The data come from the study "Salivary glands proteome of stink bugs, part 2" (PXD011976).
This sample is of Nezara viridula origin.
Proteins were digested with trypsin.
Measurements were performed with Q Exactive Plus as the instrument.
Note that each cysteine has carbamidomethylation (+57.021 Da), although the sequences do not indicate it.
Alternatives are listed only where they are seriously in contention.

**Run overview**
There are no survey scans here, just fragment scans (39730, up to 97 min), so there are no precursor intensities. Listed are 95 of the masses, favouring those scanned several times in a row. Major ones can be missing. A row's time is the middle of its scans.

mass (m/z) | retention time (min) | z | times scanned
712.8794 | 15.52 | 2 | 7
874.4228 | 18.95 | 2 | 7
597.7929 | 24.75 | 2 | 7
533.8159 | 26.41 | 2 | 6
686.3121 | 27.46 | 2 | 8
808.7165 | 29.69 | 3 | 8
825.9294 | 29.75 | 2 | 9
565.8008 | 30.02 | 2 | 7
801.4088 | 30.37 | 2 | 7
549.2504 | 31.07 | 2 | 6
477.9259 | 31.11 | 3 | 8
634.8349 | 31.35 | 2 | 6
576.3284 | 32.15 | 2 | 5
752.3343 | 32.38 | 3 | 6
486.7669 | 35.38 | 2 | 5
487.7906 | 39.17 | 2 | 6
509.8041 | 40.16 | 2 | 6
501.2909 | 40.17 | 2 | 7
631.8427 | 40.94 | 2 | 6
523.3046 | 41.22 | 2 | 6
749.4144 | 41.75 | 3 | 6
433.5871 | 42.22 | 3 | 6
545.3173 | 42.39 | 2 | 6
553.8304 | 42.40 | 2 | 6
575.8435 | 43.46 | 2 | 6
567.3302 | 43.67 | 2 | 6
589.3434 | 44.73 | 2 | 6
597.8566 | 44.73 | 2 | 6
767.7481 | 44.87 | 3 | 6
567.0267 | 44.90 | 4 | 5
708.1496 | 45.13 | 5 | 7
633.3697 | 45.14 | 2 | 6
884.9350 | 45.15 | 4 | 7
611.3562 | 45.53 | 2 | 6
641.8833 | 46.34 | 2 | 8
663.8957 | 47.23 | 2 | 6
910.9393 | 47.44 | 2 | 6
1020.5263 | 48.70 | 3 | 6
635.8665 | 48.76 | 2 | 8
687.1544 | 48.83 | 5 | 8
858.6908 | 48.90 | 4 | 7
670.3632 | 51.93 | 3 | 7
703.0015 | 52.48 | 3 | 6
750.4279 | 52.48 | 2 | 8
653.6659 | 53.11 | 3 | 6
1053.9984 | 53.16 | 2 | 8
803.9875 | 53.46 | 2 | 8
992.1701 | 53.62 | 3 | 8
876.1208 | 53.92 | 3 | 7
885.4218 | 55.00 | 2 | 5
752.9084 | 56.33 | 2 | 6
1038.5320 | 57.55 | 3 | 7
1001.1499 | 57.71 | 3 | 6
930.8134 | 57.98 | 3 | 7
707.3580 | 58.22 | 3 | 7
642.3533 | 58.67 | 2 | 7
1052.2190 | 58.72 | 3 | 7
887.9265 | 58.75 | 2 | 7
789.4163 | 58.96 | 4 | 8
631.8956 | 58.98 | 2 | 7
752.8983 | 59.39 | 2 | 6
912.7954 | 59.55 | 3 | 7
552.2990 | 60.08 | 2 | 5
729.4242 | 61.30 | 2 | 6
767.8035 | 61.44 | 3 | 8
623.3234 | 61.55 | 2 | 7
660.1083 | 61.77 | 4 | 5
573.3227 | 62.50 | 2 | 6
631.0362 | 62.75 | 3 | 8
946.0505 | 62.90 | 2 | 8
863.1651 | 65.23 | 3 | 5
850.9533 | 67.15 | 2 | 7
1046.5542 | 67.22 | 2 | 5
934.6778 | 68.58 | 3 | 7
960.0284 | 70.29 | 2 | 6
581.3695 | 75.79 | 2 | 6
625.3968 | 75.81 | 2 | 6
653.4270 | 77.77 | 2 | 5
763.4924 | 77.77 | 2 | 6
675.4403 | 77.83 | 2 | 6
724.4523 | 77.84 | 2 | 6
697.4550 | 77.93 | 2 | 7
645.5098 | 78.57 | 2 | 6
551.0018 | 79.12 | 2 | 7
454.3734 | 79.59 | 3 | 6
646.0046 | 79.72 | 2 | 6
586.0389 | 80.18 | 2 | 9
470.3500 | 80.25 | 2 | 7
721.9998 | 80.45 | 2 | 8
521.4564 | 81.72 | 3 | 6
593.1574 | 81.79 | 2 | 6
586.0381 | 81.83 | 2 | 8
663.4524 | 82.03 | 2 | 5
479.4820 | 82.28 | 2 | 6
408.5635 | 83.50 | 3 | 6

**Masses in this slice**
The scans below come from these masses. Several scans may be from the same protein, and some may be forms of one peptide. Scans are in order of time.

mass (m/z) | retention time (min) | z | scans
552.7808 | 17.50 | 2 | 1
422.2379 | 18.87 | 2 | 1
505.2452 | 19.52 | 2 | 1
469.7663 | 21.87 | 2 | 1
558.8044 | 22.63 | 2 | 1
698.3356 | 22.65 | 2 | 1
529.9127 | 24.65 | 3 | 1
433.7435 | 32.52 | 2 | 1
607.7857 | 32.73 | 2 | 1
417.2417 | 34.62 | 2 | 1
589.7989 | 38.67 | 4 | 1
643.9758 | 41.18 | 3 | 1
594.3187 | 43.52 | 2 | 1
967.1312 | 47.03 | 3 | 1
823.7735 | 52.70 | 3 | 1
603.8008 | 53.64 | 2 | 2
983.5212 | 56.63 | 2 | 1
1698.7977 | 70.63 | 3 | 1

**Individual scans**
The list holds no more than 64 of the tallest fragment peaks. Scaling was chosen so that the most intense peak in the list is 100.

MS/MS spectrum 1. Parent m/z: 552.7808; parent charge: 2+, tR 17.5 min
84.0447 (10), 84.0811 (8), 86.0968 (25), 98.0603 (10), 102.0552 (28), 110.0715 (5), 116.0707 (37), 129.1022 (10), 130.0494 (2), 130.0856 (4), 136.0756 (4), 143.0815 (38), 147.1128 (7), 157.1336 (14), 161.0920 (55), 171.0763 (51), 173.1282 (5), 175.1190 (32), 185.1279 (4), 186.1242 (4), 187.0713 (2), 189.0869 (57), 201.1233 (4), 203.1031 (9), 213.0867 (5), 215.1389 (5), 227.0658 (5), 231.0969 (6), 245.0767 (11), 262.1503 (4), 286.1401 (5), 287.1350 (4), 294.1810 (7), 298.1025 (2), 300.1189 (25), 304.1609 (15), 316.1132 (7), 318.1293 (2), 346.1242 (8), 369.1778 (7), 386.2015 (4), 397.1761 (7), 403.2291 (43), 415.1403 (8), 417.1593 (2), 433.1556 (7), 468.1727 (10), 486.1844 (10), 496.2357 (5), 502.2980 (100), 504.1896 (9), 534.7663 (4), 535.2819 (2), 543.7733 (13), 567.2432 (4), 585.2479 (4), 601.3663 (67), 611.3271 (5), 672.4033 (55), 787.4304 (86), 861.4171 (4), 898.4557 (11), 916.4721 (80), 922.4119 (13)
Peptide matches:
  STEDAVVVER - confident
From: Amidase domain-containing protein (NEZAVI_LOCUS15011, A0A9P0HTQ5)
Annotated peaks: y4 (502.2980), y7 (787.4304), y8 (916.4721), y5 (601.3663), b2 (189.0869), a2 (161.0920), y6 (672.4033), b2-H2O (171.0763), y3 (403.2291), y1 (175.1190), Imm-E (102.0552), b3-H2O (300.1189), y2 (304.1609), precursor-H2O²⁺ (543.7733), y8-H2O (898.4557), internal ED (245.0767), Imm-E-H2O (84.0447), b5-H2O (486.1844), b5 (504.1896), internal TE-CO (203.1031), internal TED (346.1242), internal EDA (316.1132), b4 (433.1556), internal TE (231.0969), internal TE-H2O (213.0867), internal ED-H2O (227.0658), internal DAV (286.1401), y3-NH3 (386.2015), b6-H2O (585.2479), y2-NH3 (287.1350), internal TEDA (417.1593), internal EDA-H2O (298.1025), b3 (318.1293), internal DA (187.0713)

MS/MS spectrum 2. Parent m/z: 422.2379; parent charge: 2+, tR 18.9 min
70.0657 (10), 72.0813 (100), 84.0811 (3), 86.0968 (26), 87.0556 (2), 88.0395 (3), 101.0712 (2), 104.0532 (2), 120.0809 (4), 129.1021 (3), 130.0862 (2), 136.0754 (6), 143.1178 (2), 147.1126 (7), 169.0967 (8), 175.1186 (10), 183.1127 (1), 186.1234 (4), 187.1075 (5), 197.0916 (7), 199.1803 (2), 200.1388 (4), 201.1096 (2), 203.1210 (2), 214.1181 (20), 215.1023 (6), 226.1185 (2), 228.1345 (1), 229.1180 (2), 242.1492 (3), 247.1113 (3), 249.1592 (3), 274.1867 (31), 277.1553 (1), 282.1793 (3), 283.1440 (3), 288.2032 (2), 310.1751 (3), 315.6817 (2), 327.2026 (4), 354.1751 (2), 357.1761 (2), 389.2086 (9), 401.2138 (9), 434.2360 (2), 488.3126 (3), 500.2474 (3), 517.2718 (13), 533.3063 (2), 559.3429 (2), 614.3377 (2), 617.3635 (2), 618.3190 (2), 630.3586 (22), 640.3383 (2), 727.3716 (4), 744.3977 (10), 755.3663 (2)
Peptide matches:
  VNLQDVR - confident
From: Amidase domain-containing protein (NEZAVI_LOCUS15011, A0A9P0HTQ5)
Annotated peaks: Imm-V (72.0813), y2 (274.1867), Imm-L/I (86.0968), y5 (630.3586), b2 (214.1181), y4 (517.2718), y6 (744.3977), y1 (175.1186), b2-NH3 (197.0916), internal DV (215.1023), internal DV-CO (187.1075), y6-NH3 (727.3716), a2 (186.1234), b3 (327.2026), internal NL-CO (200.1388), Imm-D (88.0395), b3-NH3 (310.1751), internal LQ (242.1492), y4-NH3 (500.2474), internal LQD (357.1761), Imm-Q (101.0712), Imm-N (87.0556), y5²⁺ (315.6817), internal NL (228.1345)

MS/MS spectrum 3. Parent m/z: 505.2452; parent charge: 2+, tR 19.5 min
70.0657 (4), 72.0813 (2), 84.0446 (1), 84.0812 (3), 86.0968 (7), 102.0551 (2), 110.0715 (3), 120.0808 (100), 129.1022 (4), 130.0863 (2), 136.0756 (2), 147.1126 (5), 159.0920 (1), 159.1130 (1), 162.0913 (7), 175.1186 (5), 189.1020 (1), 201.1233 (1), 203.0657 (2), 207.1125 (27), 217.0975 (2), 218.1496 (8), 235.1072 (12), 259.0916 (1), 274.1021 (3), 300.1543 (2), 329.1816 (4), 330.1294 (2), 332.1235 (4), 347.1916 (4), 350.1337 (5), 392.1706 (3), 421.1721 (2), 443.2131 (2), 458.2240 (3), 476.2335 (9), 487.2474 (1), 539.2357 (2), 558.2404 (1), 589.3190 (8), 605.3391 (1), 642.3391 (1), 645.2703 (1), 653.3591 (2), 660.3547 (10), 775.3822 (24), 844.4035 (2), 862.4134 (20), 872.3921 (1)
Peptide matches:
  FSDAIEEAK - confident
From: Amidase domain-containing protein (NEZAVI_LOCUS15011, A0A9P0HTQ5)
Annotated peaks: Imm-F (120.0808), a2 (207.1125), y7 (775.3822), y8 (862.4134), b2 (235.1072), y6 (660.3547), y4 (476.2335), y5 (589.3190), y2 (218.1496), Imm-L/I (86.0968), b3 (350.1337), y1 (147.1126), y3 (347.1916), y1-H2O (129.1022), y3-H2O (329.1816), b3-H2O (332.1235), internal SDA (274.1021), Imm-K-NH3 (84.0812), y4-H2O (458.2240), b2-H2O (217.0975), y8-H2O (844.4035), b4 (421.1721), internal AIEE (443.2131), internal DAI (300.1543), Imm-E (102.0551), y1-NH3 (130.0863), internal SD (203.0657), internal EEA (330.1294), Imm-E-H2O (84.0446), internal EE (259.0916), y6-H2O (642.3391), y2-NH3 (201.1233)

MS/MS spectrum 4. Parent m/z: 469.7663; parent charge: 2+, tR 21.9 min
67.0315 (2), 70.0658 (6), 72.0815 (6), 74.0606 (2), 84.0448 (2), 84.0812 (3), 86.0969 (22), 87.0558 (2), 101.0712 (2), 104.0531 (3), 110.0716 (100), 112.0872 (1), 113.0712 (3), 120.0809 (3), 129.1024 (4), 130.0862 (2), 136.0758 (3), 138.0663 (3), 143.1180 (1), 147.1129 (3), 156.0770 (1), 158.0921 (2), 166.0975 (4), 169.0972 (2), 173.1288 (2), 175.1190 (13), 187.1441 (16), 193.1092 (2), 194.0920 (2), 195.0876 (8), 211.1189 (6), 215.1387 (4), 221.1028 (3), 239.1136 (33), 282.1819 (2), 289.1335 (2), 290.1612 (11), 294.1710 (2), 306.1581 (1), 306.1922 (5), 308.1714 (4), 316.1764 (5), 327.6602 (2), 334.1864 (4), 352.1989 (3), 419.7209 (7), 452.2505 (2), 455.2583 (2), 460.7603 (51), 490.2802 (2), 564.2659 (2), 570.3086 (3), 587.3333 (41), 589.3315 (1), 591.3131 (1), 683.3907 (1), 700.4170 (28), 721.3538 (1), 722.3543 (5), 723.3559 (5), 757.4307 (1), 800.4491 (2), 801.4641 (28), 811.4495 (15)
Peptide matches:
  HTLPAIMR - confident
From: Amidase domain-containing protein (NEZAVI_LOCUS15011, A0A9P0HTQ5)
Annotated peaks: Imm-H (110.0716), precursor-H2O²⁺ (460.7603), y5 (587.3333), b2 (239.1136), y6 (700.4170), y7 (801.4641), Imm-L/I (86.0969), internal TL-CO (187.1441), y1 (175.1190), Imm-P (70.0658), a2 (211.1189), b3-H2O (334.1864), internal TL (215.1387), b2-H2O (221.1028), y5-NH3 (570.3086), Imm-M (104.0531), b3 (352.1989), y5²⁺ (294.1710), Imm-T (74.0606), y1-NH3 (158.0921), y2-NH3 (289.1335), internal LPA (282.1819), internal PA (169.0972), y4 (490.2802), Imm-R-NH3 (112.0872), y2 (306.1581), y6-NH3 (683.3907)

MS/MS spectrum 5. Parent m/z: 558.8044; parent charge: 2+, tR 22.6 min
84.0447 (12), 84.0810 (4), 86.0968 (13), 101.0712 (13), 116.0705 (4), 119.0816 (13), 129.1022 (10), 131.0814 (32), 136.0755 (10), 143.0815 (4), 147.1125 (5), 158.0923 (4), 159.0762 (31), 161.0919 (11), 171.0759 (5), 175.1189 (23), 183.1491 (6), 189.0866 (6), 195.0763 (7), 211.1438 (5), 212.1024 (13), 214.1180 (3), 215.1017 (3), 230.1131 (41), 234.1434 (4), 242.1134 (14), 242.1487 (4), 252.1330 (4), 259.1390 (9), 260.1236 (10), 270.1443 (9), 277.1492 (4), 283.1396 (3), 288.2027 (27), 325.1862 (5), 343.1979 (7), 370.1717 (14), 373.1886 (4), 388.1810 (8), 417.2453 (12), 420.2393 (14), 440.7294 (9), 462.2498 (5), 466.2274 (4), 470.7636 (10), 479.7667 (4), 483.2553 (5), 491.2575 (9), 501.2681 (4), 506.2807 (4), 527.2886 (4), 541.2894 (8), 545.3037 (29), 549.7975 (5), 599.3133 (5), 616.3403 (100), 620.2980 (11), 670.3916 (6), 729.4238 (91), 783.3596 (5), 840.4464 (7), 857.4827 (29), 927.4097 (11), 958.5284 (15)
Peptide matches:
  SATQLAQEIR - confident
From: Amidase domain-containing protein (NEZAVI_LOCUS15011, A0A9P0HTQ5)
Annotated peaks: y5 (616.3403), y6 (729.4238), internal TQ (230.1131), a2 (131.0814), b2 (159.0762), y7 (857.4827), y4 (545.3037), y2 (288.2027), y1 (175.1189), y8 (958.5284), y7-H2O²⁺ (420.2393), b4-H2O (370.1717), b3-H2O (242.1134), Imm-L/I (86.0968), internal TQ-H2O (212.1024), Imm-Q (101.0712), Imm-E-H2O (84.0447), y3 (417.2453), y8-H2O²⁺ (470.7636), b3 (260.1236), b4 (388.1810), internal TQL (343.1979), y5-NH3 (599.3133), internal TQL-H2O (325.1862), precursor-H2O²⁺ (549.7975), b5-H2O (483.2553), b5 (501.2681), y1-NH3 (158.0923), internal QL (242.1487), y8²⁺ (479.7667), y4-H2O (527.2886), y9-H2O²⁺ (506.2807)

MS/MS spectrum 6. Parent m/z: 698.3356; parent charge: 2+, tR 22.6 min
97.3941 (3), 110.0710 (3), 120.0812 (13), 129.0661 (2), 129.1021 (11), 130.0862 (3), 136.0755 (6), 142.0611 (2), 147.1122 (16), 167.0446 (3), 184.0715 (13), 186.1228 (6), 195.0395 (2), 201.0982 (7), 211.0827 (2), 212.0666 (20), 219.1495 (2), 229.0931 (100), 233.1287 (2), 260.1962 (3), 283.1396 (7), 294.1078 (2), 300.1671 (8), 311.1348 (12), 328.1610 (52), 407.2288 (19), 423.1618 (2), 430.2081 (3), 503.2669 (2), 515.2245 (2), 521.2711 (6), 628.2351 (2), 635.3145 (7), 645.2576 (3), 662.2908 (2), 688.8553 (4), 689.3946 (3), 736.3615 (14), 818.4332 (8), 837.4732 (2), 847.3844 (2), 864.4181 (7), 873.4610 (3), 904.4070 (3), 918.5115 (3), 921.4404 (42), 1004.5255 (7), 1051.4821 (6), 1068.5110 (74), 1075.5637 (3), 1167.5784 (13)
Peptide matches:
  NNVFGQTNNPYK - confident
From: Amidase domain-containing protein (NEZAVI_LOCUS15011, A0A9P0HTQ5)
Annotated peaks: b2 (229.0931), y9 (1068.5110), b3 (328.1610), y8 (921.4404), b2-NH3 (212.0666), y3 (407.2288), y1 (147.1122), y6 (736.3615), Imm-F (120.0812), y10 (1167.5784), b3-NH3 (311.1348), y1-H2O (129.1021), a3 (300.1671), y5 (635.3145), y7 (864.4181), a2 (201.0982), Imm-Y (136.0755), y4 (521.2711), y9-NH3 (1051.4821), y8-NH3 (904.4070), y1-NH3 (130.0862), b5-NH3 (515.2245), b2-H2O (211.0827)

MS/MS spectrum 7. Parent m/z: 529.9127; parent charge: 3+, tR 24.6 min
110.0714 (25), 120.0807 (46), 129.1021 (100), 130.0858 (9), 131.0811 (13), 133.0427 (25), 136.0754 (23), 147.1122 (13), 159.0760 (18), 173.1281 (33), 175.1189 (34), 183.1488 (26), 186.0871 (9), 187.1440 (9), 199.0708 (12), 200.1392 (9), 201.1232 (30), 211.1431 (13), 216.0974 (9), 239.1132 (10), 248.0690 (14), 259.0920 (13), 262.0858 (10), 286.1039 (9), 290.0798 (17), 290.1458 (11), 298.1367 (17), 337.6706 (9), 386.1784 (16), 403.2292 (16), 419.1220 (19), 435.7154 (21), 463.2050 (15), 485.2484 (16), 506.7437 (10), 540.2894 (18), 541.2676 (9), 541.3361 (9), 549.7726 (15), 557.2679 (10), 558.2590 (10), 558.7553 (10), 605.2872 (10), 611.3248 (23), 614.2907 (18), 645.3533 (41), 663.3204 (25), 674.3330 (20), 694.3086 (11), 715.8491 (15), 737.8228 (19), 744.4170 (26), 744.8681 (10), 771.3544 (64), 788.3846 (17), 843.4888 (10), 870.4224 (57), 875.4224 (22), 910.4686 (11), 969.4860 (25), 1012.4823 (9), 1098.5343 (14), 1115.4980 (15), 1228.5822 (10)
Peptide matches:
  LSCEEVVCAHIDR - confident
From: Amidase domain-containing protein (NEZAVI_LOCUS15011, A0A9P0HTQ5)
Annotated peaks: y6 (771.3544), y7 (870.4224), y1 (175.1189), a2 (173.1281), b2 (201.1232), Imm-H (110.0714), Imm-C(cam) (133.0427), y8 (969.4860), y5 (611.3248), y7²⁺ (435.7154), internal CEE (419.1220), y12²⁺ (737.8228), y10²⁺ (614.2907), y4 (540.2894), y3 (403.2292), y6²⁺ (386.1784), y8²⁺ (485.2484), y11³⁺ (463.2050), y9²⁺ (549.7726), y9 (1098.5343), y11²⁺ (694.3086), y2 (290.1458), y10-H2O²⁺ (605.2872)

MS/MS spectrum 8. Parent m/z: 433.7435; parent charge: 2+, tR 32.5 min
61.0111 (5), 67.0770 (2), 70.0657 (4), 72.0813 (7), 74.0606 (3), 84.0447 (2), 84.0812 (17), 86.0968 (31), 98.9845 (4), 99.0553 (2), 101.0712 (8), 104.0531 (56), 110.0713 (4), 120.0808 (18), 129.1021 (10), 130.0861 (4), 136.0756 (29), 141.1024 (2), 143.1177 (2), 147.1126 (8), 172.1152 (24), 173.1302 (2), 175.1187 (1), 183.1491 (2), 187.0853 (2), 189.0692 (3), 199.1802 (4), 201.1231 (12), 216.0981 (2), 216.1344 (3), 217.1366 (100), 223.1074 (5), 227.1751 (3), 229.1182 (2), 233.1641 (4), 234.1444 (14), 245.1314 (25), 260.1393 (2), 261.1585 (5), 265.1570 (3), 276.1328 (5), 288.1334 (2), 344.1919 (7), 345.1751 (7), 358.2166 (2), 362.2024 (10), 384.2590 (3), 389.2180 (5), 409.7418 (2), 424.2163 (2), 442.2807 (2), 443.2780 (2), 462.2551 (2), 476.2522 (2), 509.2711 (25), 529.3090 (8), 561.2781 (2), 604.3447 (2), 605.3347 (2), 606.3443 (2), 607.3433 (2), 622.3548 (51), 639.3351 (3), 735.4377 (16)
Peptide matches:
  MLLFQSK - confident
From: Amidase domain-containing protein (NEZAVI_LOCUS15011, A0A9P0HTQ5)
Annotated peaks: a2 (217.1366), Imm-M (104.0531), y5 (622.3548), Imm-L/I (86.0968), y4 (509.2711), b2 (245.1314), Imm-F (120.0808), Imm-K-NH3 (84.0812), y6 (735.4377), y2 (234.1444), y3 (362.2024), y1-H2O (129.1021), Imm-Q (101.0712), y1 (147.1126), y3-NH3 (345.1751), y3-H2O (344.1919), internal LF (261.1585), internal LFQ (389.2180), internal FQ (276.1328), y1-NH3 (130.0861), internal LF-CO (233.1641), internal LL-CO (199.1802), internal LL (227.1751), y2-H2O (216.1344), b3 (358.2166), Imm-Q-NH3 (84.0447), internal QS (216.0981), internal LFQS (476.2522), y5-H2O (604.3447)

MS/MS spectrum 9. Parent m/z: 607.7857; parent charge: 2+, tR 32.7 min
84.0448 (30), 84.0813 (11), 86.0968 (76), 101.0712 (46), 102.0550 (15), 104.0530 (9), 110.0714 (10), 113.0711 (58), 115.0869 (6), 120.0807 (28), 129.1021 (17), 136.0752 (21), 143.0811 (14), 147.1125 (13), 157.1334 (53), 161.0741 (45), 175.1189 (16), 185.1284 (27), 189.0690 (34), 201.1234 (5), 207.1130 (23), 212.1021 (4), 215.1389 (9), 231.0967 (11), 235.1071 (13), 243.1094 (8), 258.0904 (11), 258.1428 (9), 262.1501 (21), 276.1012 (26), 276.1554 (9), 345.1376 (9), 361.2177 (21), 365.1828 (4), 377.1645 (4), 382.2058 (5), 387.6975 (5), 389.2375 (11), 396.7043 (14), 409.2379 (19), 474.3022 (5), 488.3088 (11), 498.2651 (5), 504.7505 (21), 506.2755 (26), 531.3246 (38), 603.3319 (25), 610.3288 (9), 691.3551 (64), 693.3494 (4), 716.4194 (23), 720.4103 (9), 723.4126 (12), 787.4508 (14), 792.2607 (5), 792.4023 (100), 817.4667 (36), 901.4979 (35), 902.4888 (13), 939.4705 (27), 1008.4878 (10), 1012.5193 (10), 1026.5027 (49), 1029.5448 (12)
Peptide matches:
  GMSFTCGLVSR - confident
From: Amidase domain-containing protein (NEZAVI_LOCUS15011, A0A9P0HTQ5)
Annotated peaks: y7 (792.4023), Imm-L/I (86.0968), y6 (691.3551), y9 (1026.5027), a2 (161.0741), y5 (531.3246), b2 (189.0690), Imm-F (120.0807), y8 (939.4705), b3 (276.1012), internal SF-CO (207.1130), y3 (361.2177), y2 (262.1501), y9-H2O²⁺ (504.7505), y1 (175.1189), y7²⁺ (396.7043), internal SF (235.1071), b3-H2O (258.0904), y9-H2O (1008.4878), Imm-M (104.0530), y7-H2O²⁺ (387.6975), y4 (474.3022)

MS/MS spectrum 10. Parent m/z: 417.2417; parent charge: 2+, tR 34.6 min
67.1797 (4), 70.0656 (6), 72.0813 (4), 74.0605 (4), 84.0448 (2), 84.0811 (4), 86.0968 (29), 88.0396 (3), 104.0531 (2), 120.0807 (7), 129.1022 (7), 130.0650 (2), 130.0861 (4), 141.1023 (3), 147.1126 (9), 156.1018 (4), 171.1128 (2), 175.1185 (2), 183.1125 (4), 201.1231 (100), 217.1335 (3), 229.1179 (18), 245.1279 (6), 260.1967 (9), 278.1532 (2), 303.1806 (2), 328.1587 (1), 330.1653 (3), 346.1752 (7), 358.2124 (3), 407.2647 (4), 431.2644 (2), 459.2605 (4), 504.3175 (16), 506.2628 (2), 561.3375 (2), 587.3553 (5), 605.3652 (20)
Peptide matches:
  DITPFLK - probable
From: Amidase domain-containing protein (NEZAVI_LOCUS15011, A0A9P0HTQ5)
Annotated peaks: a2 (201.1231), Imm-L/I (86.0968), y5 (605.3652), b2 (229.1179), y4 (504.3175), y1 (147.1126), y2 (260.1967), internal TPF (346.1752), y1-H2O (129.1022), Imm-F (120.0807), Imm-P (70.0656), internal PF (245.1279), y5-H2O (587.3553), Imm-K-NH3 (84.0811), y3 (407.2647), y1-NH3 (130.0861), Imm-T (74.0605), internal ITPF (459.2605), internal PFL (358.2124), a1 (88.0396), internal PF-CO (217.1335), b3 (330.1653)

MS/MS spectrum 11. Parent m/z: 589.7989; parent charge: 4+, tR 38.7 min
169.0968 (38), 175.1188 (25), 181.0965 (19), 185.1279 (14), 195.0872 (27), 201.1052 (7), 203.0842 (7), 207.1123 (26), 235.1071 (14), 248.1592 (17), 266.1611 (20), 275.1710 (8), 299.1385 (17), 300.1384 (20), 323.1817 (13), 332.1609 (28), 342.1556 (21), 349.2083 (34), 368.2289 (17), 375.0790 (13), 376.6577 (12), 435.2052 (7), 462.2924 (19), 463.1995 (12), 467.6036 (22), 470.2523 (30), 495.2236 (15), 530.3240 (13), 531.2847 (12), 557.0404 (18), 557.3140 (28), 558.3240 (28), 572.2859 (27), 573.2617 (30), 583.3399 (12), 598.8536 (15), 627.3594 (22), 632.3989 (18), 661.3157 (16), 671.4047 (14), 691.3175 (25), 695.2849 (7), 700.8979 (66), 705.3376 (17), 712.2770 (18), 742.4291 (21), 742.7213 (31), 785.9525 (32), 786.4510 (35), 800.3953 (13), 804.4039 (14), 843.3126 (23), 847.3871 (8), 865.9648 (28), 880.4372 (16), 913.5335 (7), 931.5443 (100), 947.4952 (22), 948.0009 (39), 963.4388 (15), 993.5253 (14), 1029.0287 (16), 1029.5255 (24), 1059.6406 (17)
Peptide matches:
  MPAYYCGLFGHKPTTGLITTK - confident
From: Amidase domain-containing protein (NEZAVI_LOCUS15011, A0A9P0HTQ5)
Annotated peaks: y9 (931.5443), y13²⁺ (700.8979), y17²⁺ M+1 (948.0009), y15²⁺ M+1 (786.4510), y3 (349.2083), y15²⁺ (785.9525), internal FGHK (470.2523), internal PAY (332.1609), y16²⁺ (865.9648), y18²⁺ M+1 (1029.5255), b7 (843.3126), y13³⁺ (467.6036), y12²⁺ (627.3594), y17²⁺ (947.4952), internal FGH (342.1556), b3 (300.1384), y4 (462.2924), internal PAYYCG (712.2770), y20⁴⁺ (557.0404), y6 (632.3989), y2 (248.1592), y10 (1059.6406), y18²⁺ (1029.0287), internal PAYY (495.2236), y11²⁺ (598.8536), internal GHK (323.1817), y10²⁺ (530.3240), b4 (463.1995), a4 (435.2052), a2 (201.1052), y9-H2O (913.5335)

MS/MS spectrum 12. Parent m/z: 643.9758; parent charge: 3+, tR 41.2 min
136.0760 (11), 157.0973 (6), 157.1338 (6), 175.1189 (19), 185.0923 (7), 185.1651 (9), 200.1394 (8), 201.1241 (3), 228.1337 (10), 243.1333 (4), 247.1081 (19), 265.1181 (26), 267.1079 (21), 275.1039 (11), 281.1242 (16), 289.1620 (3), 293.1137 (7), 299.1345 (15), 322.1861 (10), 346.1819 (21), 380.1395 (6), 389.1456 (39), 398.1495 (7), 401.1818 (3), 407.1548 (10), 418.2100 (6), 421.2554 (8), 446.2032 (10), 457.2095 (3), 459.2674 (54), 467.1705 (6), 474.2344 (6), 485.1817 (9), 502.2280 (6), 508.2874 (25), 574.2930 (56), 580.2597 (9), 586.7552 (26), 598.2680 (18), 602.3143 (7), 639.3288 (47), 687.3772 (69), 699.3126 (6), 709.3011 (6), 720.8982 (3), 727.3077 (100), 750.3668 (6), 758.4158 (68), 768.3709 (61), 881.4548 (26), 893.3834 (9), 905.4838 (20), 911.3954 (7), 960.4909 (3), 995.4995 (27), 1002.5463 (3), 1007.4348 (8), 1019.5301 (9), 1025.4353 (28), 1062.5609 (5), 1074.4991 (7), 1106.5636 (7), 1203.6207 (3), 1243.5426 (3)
Peptide matches:
  HEMSLEPSNFALDLGNR - confident
From: Amidase domain-containing protein (NEZAVI_LOCUS15011, A0A9P0HTQ5)
Annotated peaks: b6 (727.3077), y6 (687.3772), y7 (758.4158), y5 (574.2930), y4 (459.2674), b9 (1025.4353), b10²⁺ (586.7552), b2 (267.1079), y3 (346.1819), y8 (905.4838), y1 (175.1189), b5 (598.2680), internal PSN-H2O (281.1242), internal PSN (299.1345), internal PSNF (446.2032), b5-H2O (580.2597), b4 (485.1817), y9 (1019.5301), b8-H2O (893.3834), b9-H2O (1007.4348), b3 (398.1495), y11²⁺ (602.3143), b8 (911.3954), internal PS (185.0923), y10 (1106.5636), a6 (699.3126), b3-H2O (380.1395), b6-H2O (709.3011), b4-H2O (467.1705), internal PS-CO (157.0973), internal LE (243.1333), y2 (289.1620), internal SL (201.1241), b11 (1243.5426), y11 (1203.6207)

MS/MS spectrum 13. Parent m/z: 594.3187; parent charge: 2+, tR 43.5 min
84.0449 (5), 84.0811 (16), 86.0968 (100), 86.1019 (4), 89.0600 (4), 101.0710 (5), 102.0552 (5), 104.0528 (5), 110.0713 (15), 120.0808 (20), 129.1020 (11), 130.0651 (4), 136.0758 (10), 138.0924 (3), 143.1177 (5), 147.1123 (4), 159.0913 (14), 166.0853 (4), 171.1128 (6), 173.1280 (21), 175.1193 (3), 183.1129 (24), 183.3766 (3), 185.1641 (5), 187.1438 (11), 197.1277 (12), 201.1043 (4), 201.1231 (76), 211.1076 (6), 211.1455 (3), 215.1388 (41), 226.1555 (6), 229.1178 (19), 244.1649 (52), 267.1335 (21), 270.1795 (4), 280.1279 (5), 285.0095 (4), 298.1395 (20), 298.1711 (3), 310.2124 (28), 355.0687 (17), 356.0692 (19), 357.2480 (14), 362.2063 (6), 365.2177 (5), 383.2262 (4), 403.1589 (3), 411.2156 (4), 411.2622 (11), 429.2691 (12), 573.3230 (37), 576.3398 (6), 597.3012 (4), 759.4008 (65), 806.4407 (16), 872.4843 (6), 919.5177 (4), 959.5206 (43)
Peptide matches:
  EVSLWSELPK - confident
From: Amidase domain-containing protein (NEZAVI_LOCUS15011, A0A9P0HTQ5)
Annotated peaks: Imm-L/I (86.0968), a2 (201.1231), y6 (759.4008), y2 (244.1649), y8 (959.5206), y5 (573.3230), b3-H2O (298.1395), b2 (229.1178), Imm-K-NH3 (84.0811), Imm-W (159.0913), y3 (357.2480), y1-H2O (129.1020), y7 (872.4843), b2-H2O (211.1076), y2-H2O (226.1555), Imm-E-H2O (84.0449), a1 (102.0552), y1 (147.1123), b5-H2O (597.3012), internal WSE (403.1589), internal LP (211.1455)

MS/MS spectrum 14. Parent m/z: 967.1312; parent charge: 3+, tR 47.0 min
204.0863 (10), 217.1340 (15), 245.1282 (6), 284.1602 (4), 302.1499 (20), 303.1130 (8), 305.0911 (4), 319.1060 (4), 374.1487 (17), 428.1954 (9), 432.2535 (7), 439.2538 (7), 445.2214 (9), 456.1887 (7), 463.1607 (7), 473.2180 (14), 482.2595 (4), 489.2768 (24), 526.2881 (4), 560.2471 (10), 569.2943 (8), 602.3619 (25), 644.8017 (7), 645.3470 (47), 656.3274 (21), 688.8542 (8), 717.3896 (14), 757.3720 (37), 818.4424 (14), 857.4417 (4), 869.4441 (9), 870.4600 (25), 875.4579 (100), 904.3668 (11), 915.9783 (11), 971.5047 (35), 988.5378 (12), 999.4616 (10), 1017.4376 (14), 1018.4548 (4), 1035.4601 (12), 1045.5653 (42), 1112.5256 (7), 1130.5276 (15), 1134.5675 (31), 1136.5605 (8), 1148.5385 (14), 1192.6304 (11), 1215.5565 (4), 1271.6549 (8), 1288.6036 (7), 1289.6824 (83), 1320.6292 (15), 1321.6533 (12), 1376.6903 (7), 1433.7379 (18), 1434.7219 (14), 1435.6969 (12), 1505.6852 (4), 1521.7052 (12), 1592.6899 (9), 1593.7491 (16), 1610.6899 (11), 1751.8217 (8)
Peptide matches:
  TTGGSTGGESSIISACGSPFGIGTDIGGSIR - confident
From: Amidase domain-containing protein (NEZAVI_LOCUS15011, A0A9P0HTQ5)
Annotated peaks: y9 (875.4579), y13 (1289.6824), y13²⁺ (645.3470), y11 (1045.5653), y10-NH3 (971.5047), y6 (602.3619), y5 (489.2768), internal PFG (302.1499), y15 (1433.7379), y16 (1593.7491), b13-H2O (1130.5276), internal PF-CO (217.1340), y28²⁺ (1320.6292), b12-H2O (1017.4376), b13 (1148.5385), y7 (717.3896), y8 (818.4424), y10 (988.5378), b12 (1035.4601), b11-H2O (904.3668), y12 (1192.6304), b18 (1610.6899), b18-H2O (1592.6899), y14²⁺ (688.8542), y18 (1751.8217), y13-H2O (1271.6549), y4 (432.2535), b15-H2O (1288.6036), internal PF (245.1282), internal CGS (305.0911), internal SAC (319.1060), y9-H2O (857.4417)

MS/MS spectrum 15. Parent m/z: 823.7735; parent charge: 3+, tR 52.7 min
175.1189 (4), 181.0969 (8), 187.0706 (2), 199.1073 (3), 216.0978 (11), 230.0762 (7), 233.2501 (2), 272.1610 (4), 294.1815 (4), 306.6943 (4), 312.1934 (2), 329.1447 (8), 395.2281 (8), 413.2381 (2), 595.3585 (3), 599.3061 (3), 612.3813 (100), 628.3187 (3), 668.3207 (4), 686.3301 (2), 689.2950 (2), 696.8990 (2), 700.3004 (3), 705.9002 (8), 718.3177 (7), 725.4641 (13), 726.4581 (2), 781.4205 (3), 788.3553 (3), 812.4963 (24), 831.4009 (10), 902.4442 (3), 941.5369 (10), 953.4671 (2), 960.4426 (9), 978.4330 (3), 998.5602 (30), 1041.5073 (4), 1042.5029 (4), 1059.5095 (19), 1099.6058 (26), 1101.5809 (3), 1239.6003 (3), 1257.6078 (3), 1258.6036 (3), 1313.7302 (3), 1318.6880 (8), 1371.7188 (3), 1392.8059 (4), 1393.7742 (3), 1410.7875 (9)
Peptide matches:
  SALCGTQIEVPTLTGESIPLNLR - confident
From: J domain-containing protein (NEZAVI_LOCUS4240, A0A9P0EEF2)
Annotated peaks: y5 (612.3813), y9 (998.5602), y10 (1099.6058), y7 (812.4963), b10 (1059.5095), y6 (725.4641), b8 (831.4009), y8 (941.5369), b9 (960.4426), y13 (1410.7875), internal PT-H2O (181.0969), y13²⁺ (705.9002), b7 (718.3177), b10-H2O M+1 (1042.5029), y1 (175.1189), b10-H2O (1041.5073), internal PTL-H2O (294.1815), b3 (272.1610), y5²⁺ (306.6943), y5-NH3 (595.3585), internal PT (199.1073), b12-H2O (1239.6003), y13-NH3 (1393.7742), y12 (1313.7302), b7-H2O (700.3004), internal PTLTGE (599.3061), b12 M+1 (1258.6036), b12 (1257.6078), y13-H2O²⁺ (696.8990), internal PTLT (413.2381), internal GE (187.0706), internal PTL (312.1934)

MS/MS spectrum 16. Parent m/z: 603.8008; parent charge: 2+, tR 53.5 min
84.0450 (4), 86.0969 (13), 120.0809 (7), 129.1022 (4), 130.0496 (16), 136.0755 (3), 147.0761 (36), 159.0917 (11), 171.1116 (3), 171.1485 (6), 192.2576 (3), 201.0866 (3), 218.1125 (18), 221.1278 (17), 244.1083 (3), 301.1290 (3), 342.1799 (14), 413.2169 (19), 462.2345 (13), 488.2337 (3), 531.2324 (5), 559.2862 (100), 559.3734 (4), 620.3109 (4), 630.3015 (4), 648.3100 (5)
Peptide matches:
  TFGGWVPPFAQ - probable
From: Amidase domain-containing protein (NEZAVI_LOCUS15011, A0A9P0HTQ5)
Annotated peaks: y5 (559.2862), y1 (147.0761), internal PPFA (413.2169), y2 (218.1125), a2 (221.1278), y1-NH3 (130.0496), internal PPF (342.1799), y4 (462.2345), Imm-W (159.0917), Imm-F (120.0809), b5-H2O (531.2324), b6 (648.3100), b6-H2O (630.3015), Imm-Q-NH3 (84.0450), y2-NH3 (201.0866), internal GGW (301.1290), internal GW (244.1083)

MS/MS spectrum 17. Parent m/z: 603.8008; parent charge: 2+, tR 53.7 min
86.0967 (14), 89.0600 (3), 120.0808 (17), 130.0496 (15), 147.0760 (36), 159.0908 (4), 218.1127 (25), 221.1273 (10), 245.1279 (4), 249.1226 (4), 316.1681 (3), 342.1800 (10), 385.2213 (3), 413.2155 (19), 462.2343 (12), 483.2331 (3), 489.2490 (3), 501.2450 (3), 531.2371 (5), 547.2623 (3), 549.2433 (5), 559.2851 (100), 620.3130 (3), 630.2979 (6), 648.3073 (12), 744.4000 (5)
The same precursor as scan 16 and at about the same time. The peaks in common include that scan's b6, y1, y2, y4 and y5.
Peptide matches:
  TFGGWVPPFAQ - confident
From: Amidase domain-containing protein (NEZAVI_LOCUS15011, A0A9P0HTQ5)
Annotated peaks: y5 (559.2851), y1 (147.0760), y2 (218.1127), internal PPFA (413.2155), Imm-F (120.0808), y1-NH3 (130.0496), y4 (462.2343), b6 (648.3073), internal PPF (342.1800), a2 (221.1273), b6-H2O (630.2979), b5-H2O (531.2371), b5 (549.2433), internal PF (245.1279), b2 (249.1226), Imm-W (159.0908), a6 (620.3130)

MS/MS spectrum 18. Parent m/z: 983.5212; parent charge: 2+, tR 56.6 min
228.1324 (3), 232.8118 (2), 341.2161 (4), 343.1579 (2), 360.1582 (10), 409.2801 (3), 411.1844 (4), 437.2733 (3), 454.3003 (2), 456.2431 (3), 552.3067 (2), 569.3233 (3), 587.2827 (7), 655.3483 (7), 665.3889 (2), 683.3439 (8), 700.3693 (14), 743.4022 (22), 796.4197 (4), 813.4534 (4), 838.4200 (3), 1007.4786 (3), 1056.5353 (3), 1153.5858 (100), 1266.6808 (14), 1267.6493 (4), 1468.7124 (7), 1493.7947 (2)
Peptide matches:
  LMDLNLLPPTDPIWAEK - probable
From: Amidase domain-containing protein (NEZAVI_LOCUS15011, A0A9P0HTQ5)
Annotated peaks: y10 (1153.5858), y6 (743.4022), b6 (700.3693), y11 (1266.6808), b3 (360.1582), b6-NH3 (683.3439), b5 (587.2827), internal PPTD (411.1844), internal LNL (341.2161), b7-NH3 (796.4197), b7 (813.4534), internal LN (228.1324), y9 (1056.5353), internal DLNL (456.2431), y13 (1493.7947), internal LNLL (454.3003), internal DLN (343.1579)

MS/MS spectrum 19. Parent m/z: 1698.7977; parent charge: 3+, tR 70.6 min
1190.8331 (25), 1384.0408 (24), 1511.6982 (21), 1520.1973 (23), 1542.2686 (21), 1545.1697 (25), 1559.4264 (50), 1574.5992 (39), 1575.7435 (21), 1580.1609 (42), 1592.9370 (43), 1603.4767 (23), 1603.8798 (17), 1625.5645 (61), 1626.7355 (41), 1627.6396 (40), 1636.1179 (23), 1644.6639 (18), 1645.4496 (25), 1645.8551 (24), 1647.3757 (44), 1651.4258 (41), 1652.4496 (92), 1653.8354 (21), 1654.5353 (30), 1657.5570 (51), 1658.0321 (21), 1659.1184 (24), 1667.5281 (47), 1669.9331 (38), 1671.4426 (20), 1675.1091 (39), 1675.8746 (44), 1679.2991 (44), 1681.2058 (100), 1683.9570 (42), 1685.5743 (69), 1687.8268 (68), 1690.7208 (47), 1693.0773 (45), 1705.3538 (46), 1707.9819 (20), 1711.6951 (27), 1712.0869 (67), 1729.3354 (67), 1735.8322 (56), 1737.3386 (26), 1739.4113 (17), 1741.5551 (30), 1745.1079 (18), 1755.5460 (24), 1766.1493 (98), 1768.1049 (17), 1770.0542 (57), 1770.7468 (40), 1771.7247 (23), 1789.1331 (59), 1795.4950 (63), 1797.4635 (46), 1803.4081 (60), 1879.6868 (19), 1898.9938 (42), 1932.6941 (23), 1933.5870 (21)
Peptide matches: none found

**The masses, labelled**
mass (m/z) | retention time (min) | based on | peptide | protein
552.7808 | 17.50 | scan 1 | STEDAVVVER | Amidase domain-containing protein (A0A9P0HTQ5)
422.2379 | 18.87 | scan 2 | VNLQDVR | Amidase domain-containing protein (A0A9P0HTQ5)
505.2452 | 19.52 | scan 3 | FSDAIEEAK | Amidase domain-containing protein (A0A9P0HTQ5)
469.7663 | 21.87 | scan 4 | HTLPAIMR | Amidase domain-containing protein (A0A9P0HTQ5)
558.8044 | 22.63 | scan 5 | SATQLAQEIR | Amidase domain-containing protein (A0A9P0HTQ5)
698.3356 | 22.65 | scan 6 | NNVFGQTNNPYK | Amidase domain-containing protein (A0A9P0HTQ5)
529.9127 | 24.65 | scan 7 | LSCEEVVCAHIDR | Amidase domain-containing protein (A0A9P0HTQ5)
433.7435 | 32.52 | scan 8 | MLLFQSK | Amidase domain-containing protein (A0A9P0HTQ5)
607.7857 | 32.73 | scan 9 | GMSFTCGLVSR | Amidase domain-containing protein (A0A9P0HTQ5)
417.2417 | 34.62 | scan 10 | DITPFLK | Amidase domain-containing protein (A0A9P0HTQ5)
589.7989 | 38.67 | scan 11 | MPAYYCGLFGHKPTTGLITTK | Amidase domain-containing protein (A0A9P0HTQ5)
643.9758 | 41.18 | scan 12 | HEMSLEPSNFALDLGNR | Amidase domain-containing protein (A0A9P0HTQ5)
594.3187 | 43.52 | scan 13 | EVSLWSELPK | Amidase domain-containing protein (A0A9P0HTQ5)
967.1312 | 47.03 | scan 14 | TTGGSTGGESSIISACGSPFGIGTDIGGSIR | Amidase domain-containing protein (A0A9P0HTQ5)
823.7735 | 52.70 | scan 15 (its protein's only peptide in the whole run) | SALCGTQIEVPTLTGESIPLNLR | J domain-containing protein (A0A9P0EEF2) (rests on one peptide)
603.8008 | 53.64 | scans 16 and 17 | TFGGWVPPFAQ | Amidase domain-containing protein (A0A9P0HTQ5)
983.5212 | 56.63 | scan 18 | LMDLNLLPPTDPIWAEK | Amidase domain-containing protein (A0A9P0HTQ5)
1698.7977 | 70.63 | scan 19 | unlabelled | -

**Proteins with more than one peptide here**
- Scans 1, 2, 3, 4, 5, 6, 7, 8, 9, 10, 11, 12, 13, 14, 16, 17 and 18: 16 peptides of Amidase domain-containing protein (NEZAVI_LOCUS15011, A0A9P0HTQ5). These scans cover residues 68-77, 81-93, 109-117, 154-164, 169-178, 203-214, 218-269, 294-300, 316-322, 377-393, 396-437 and 529-539 of its 539 residues.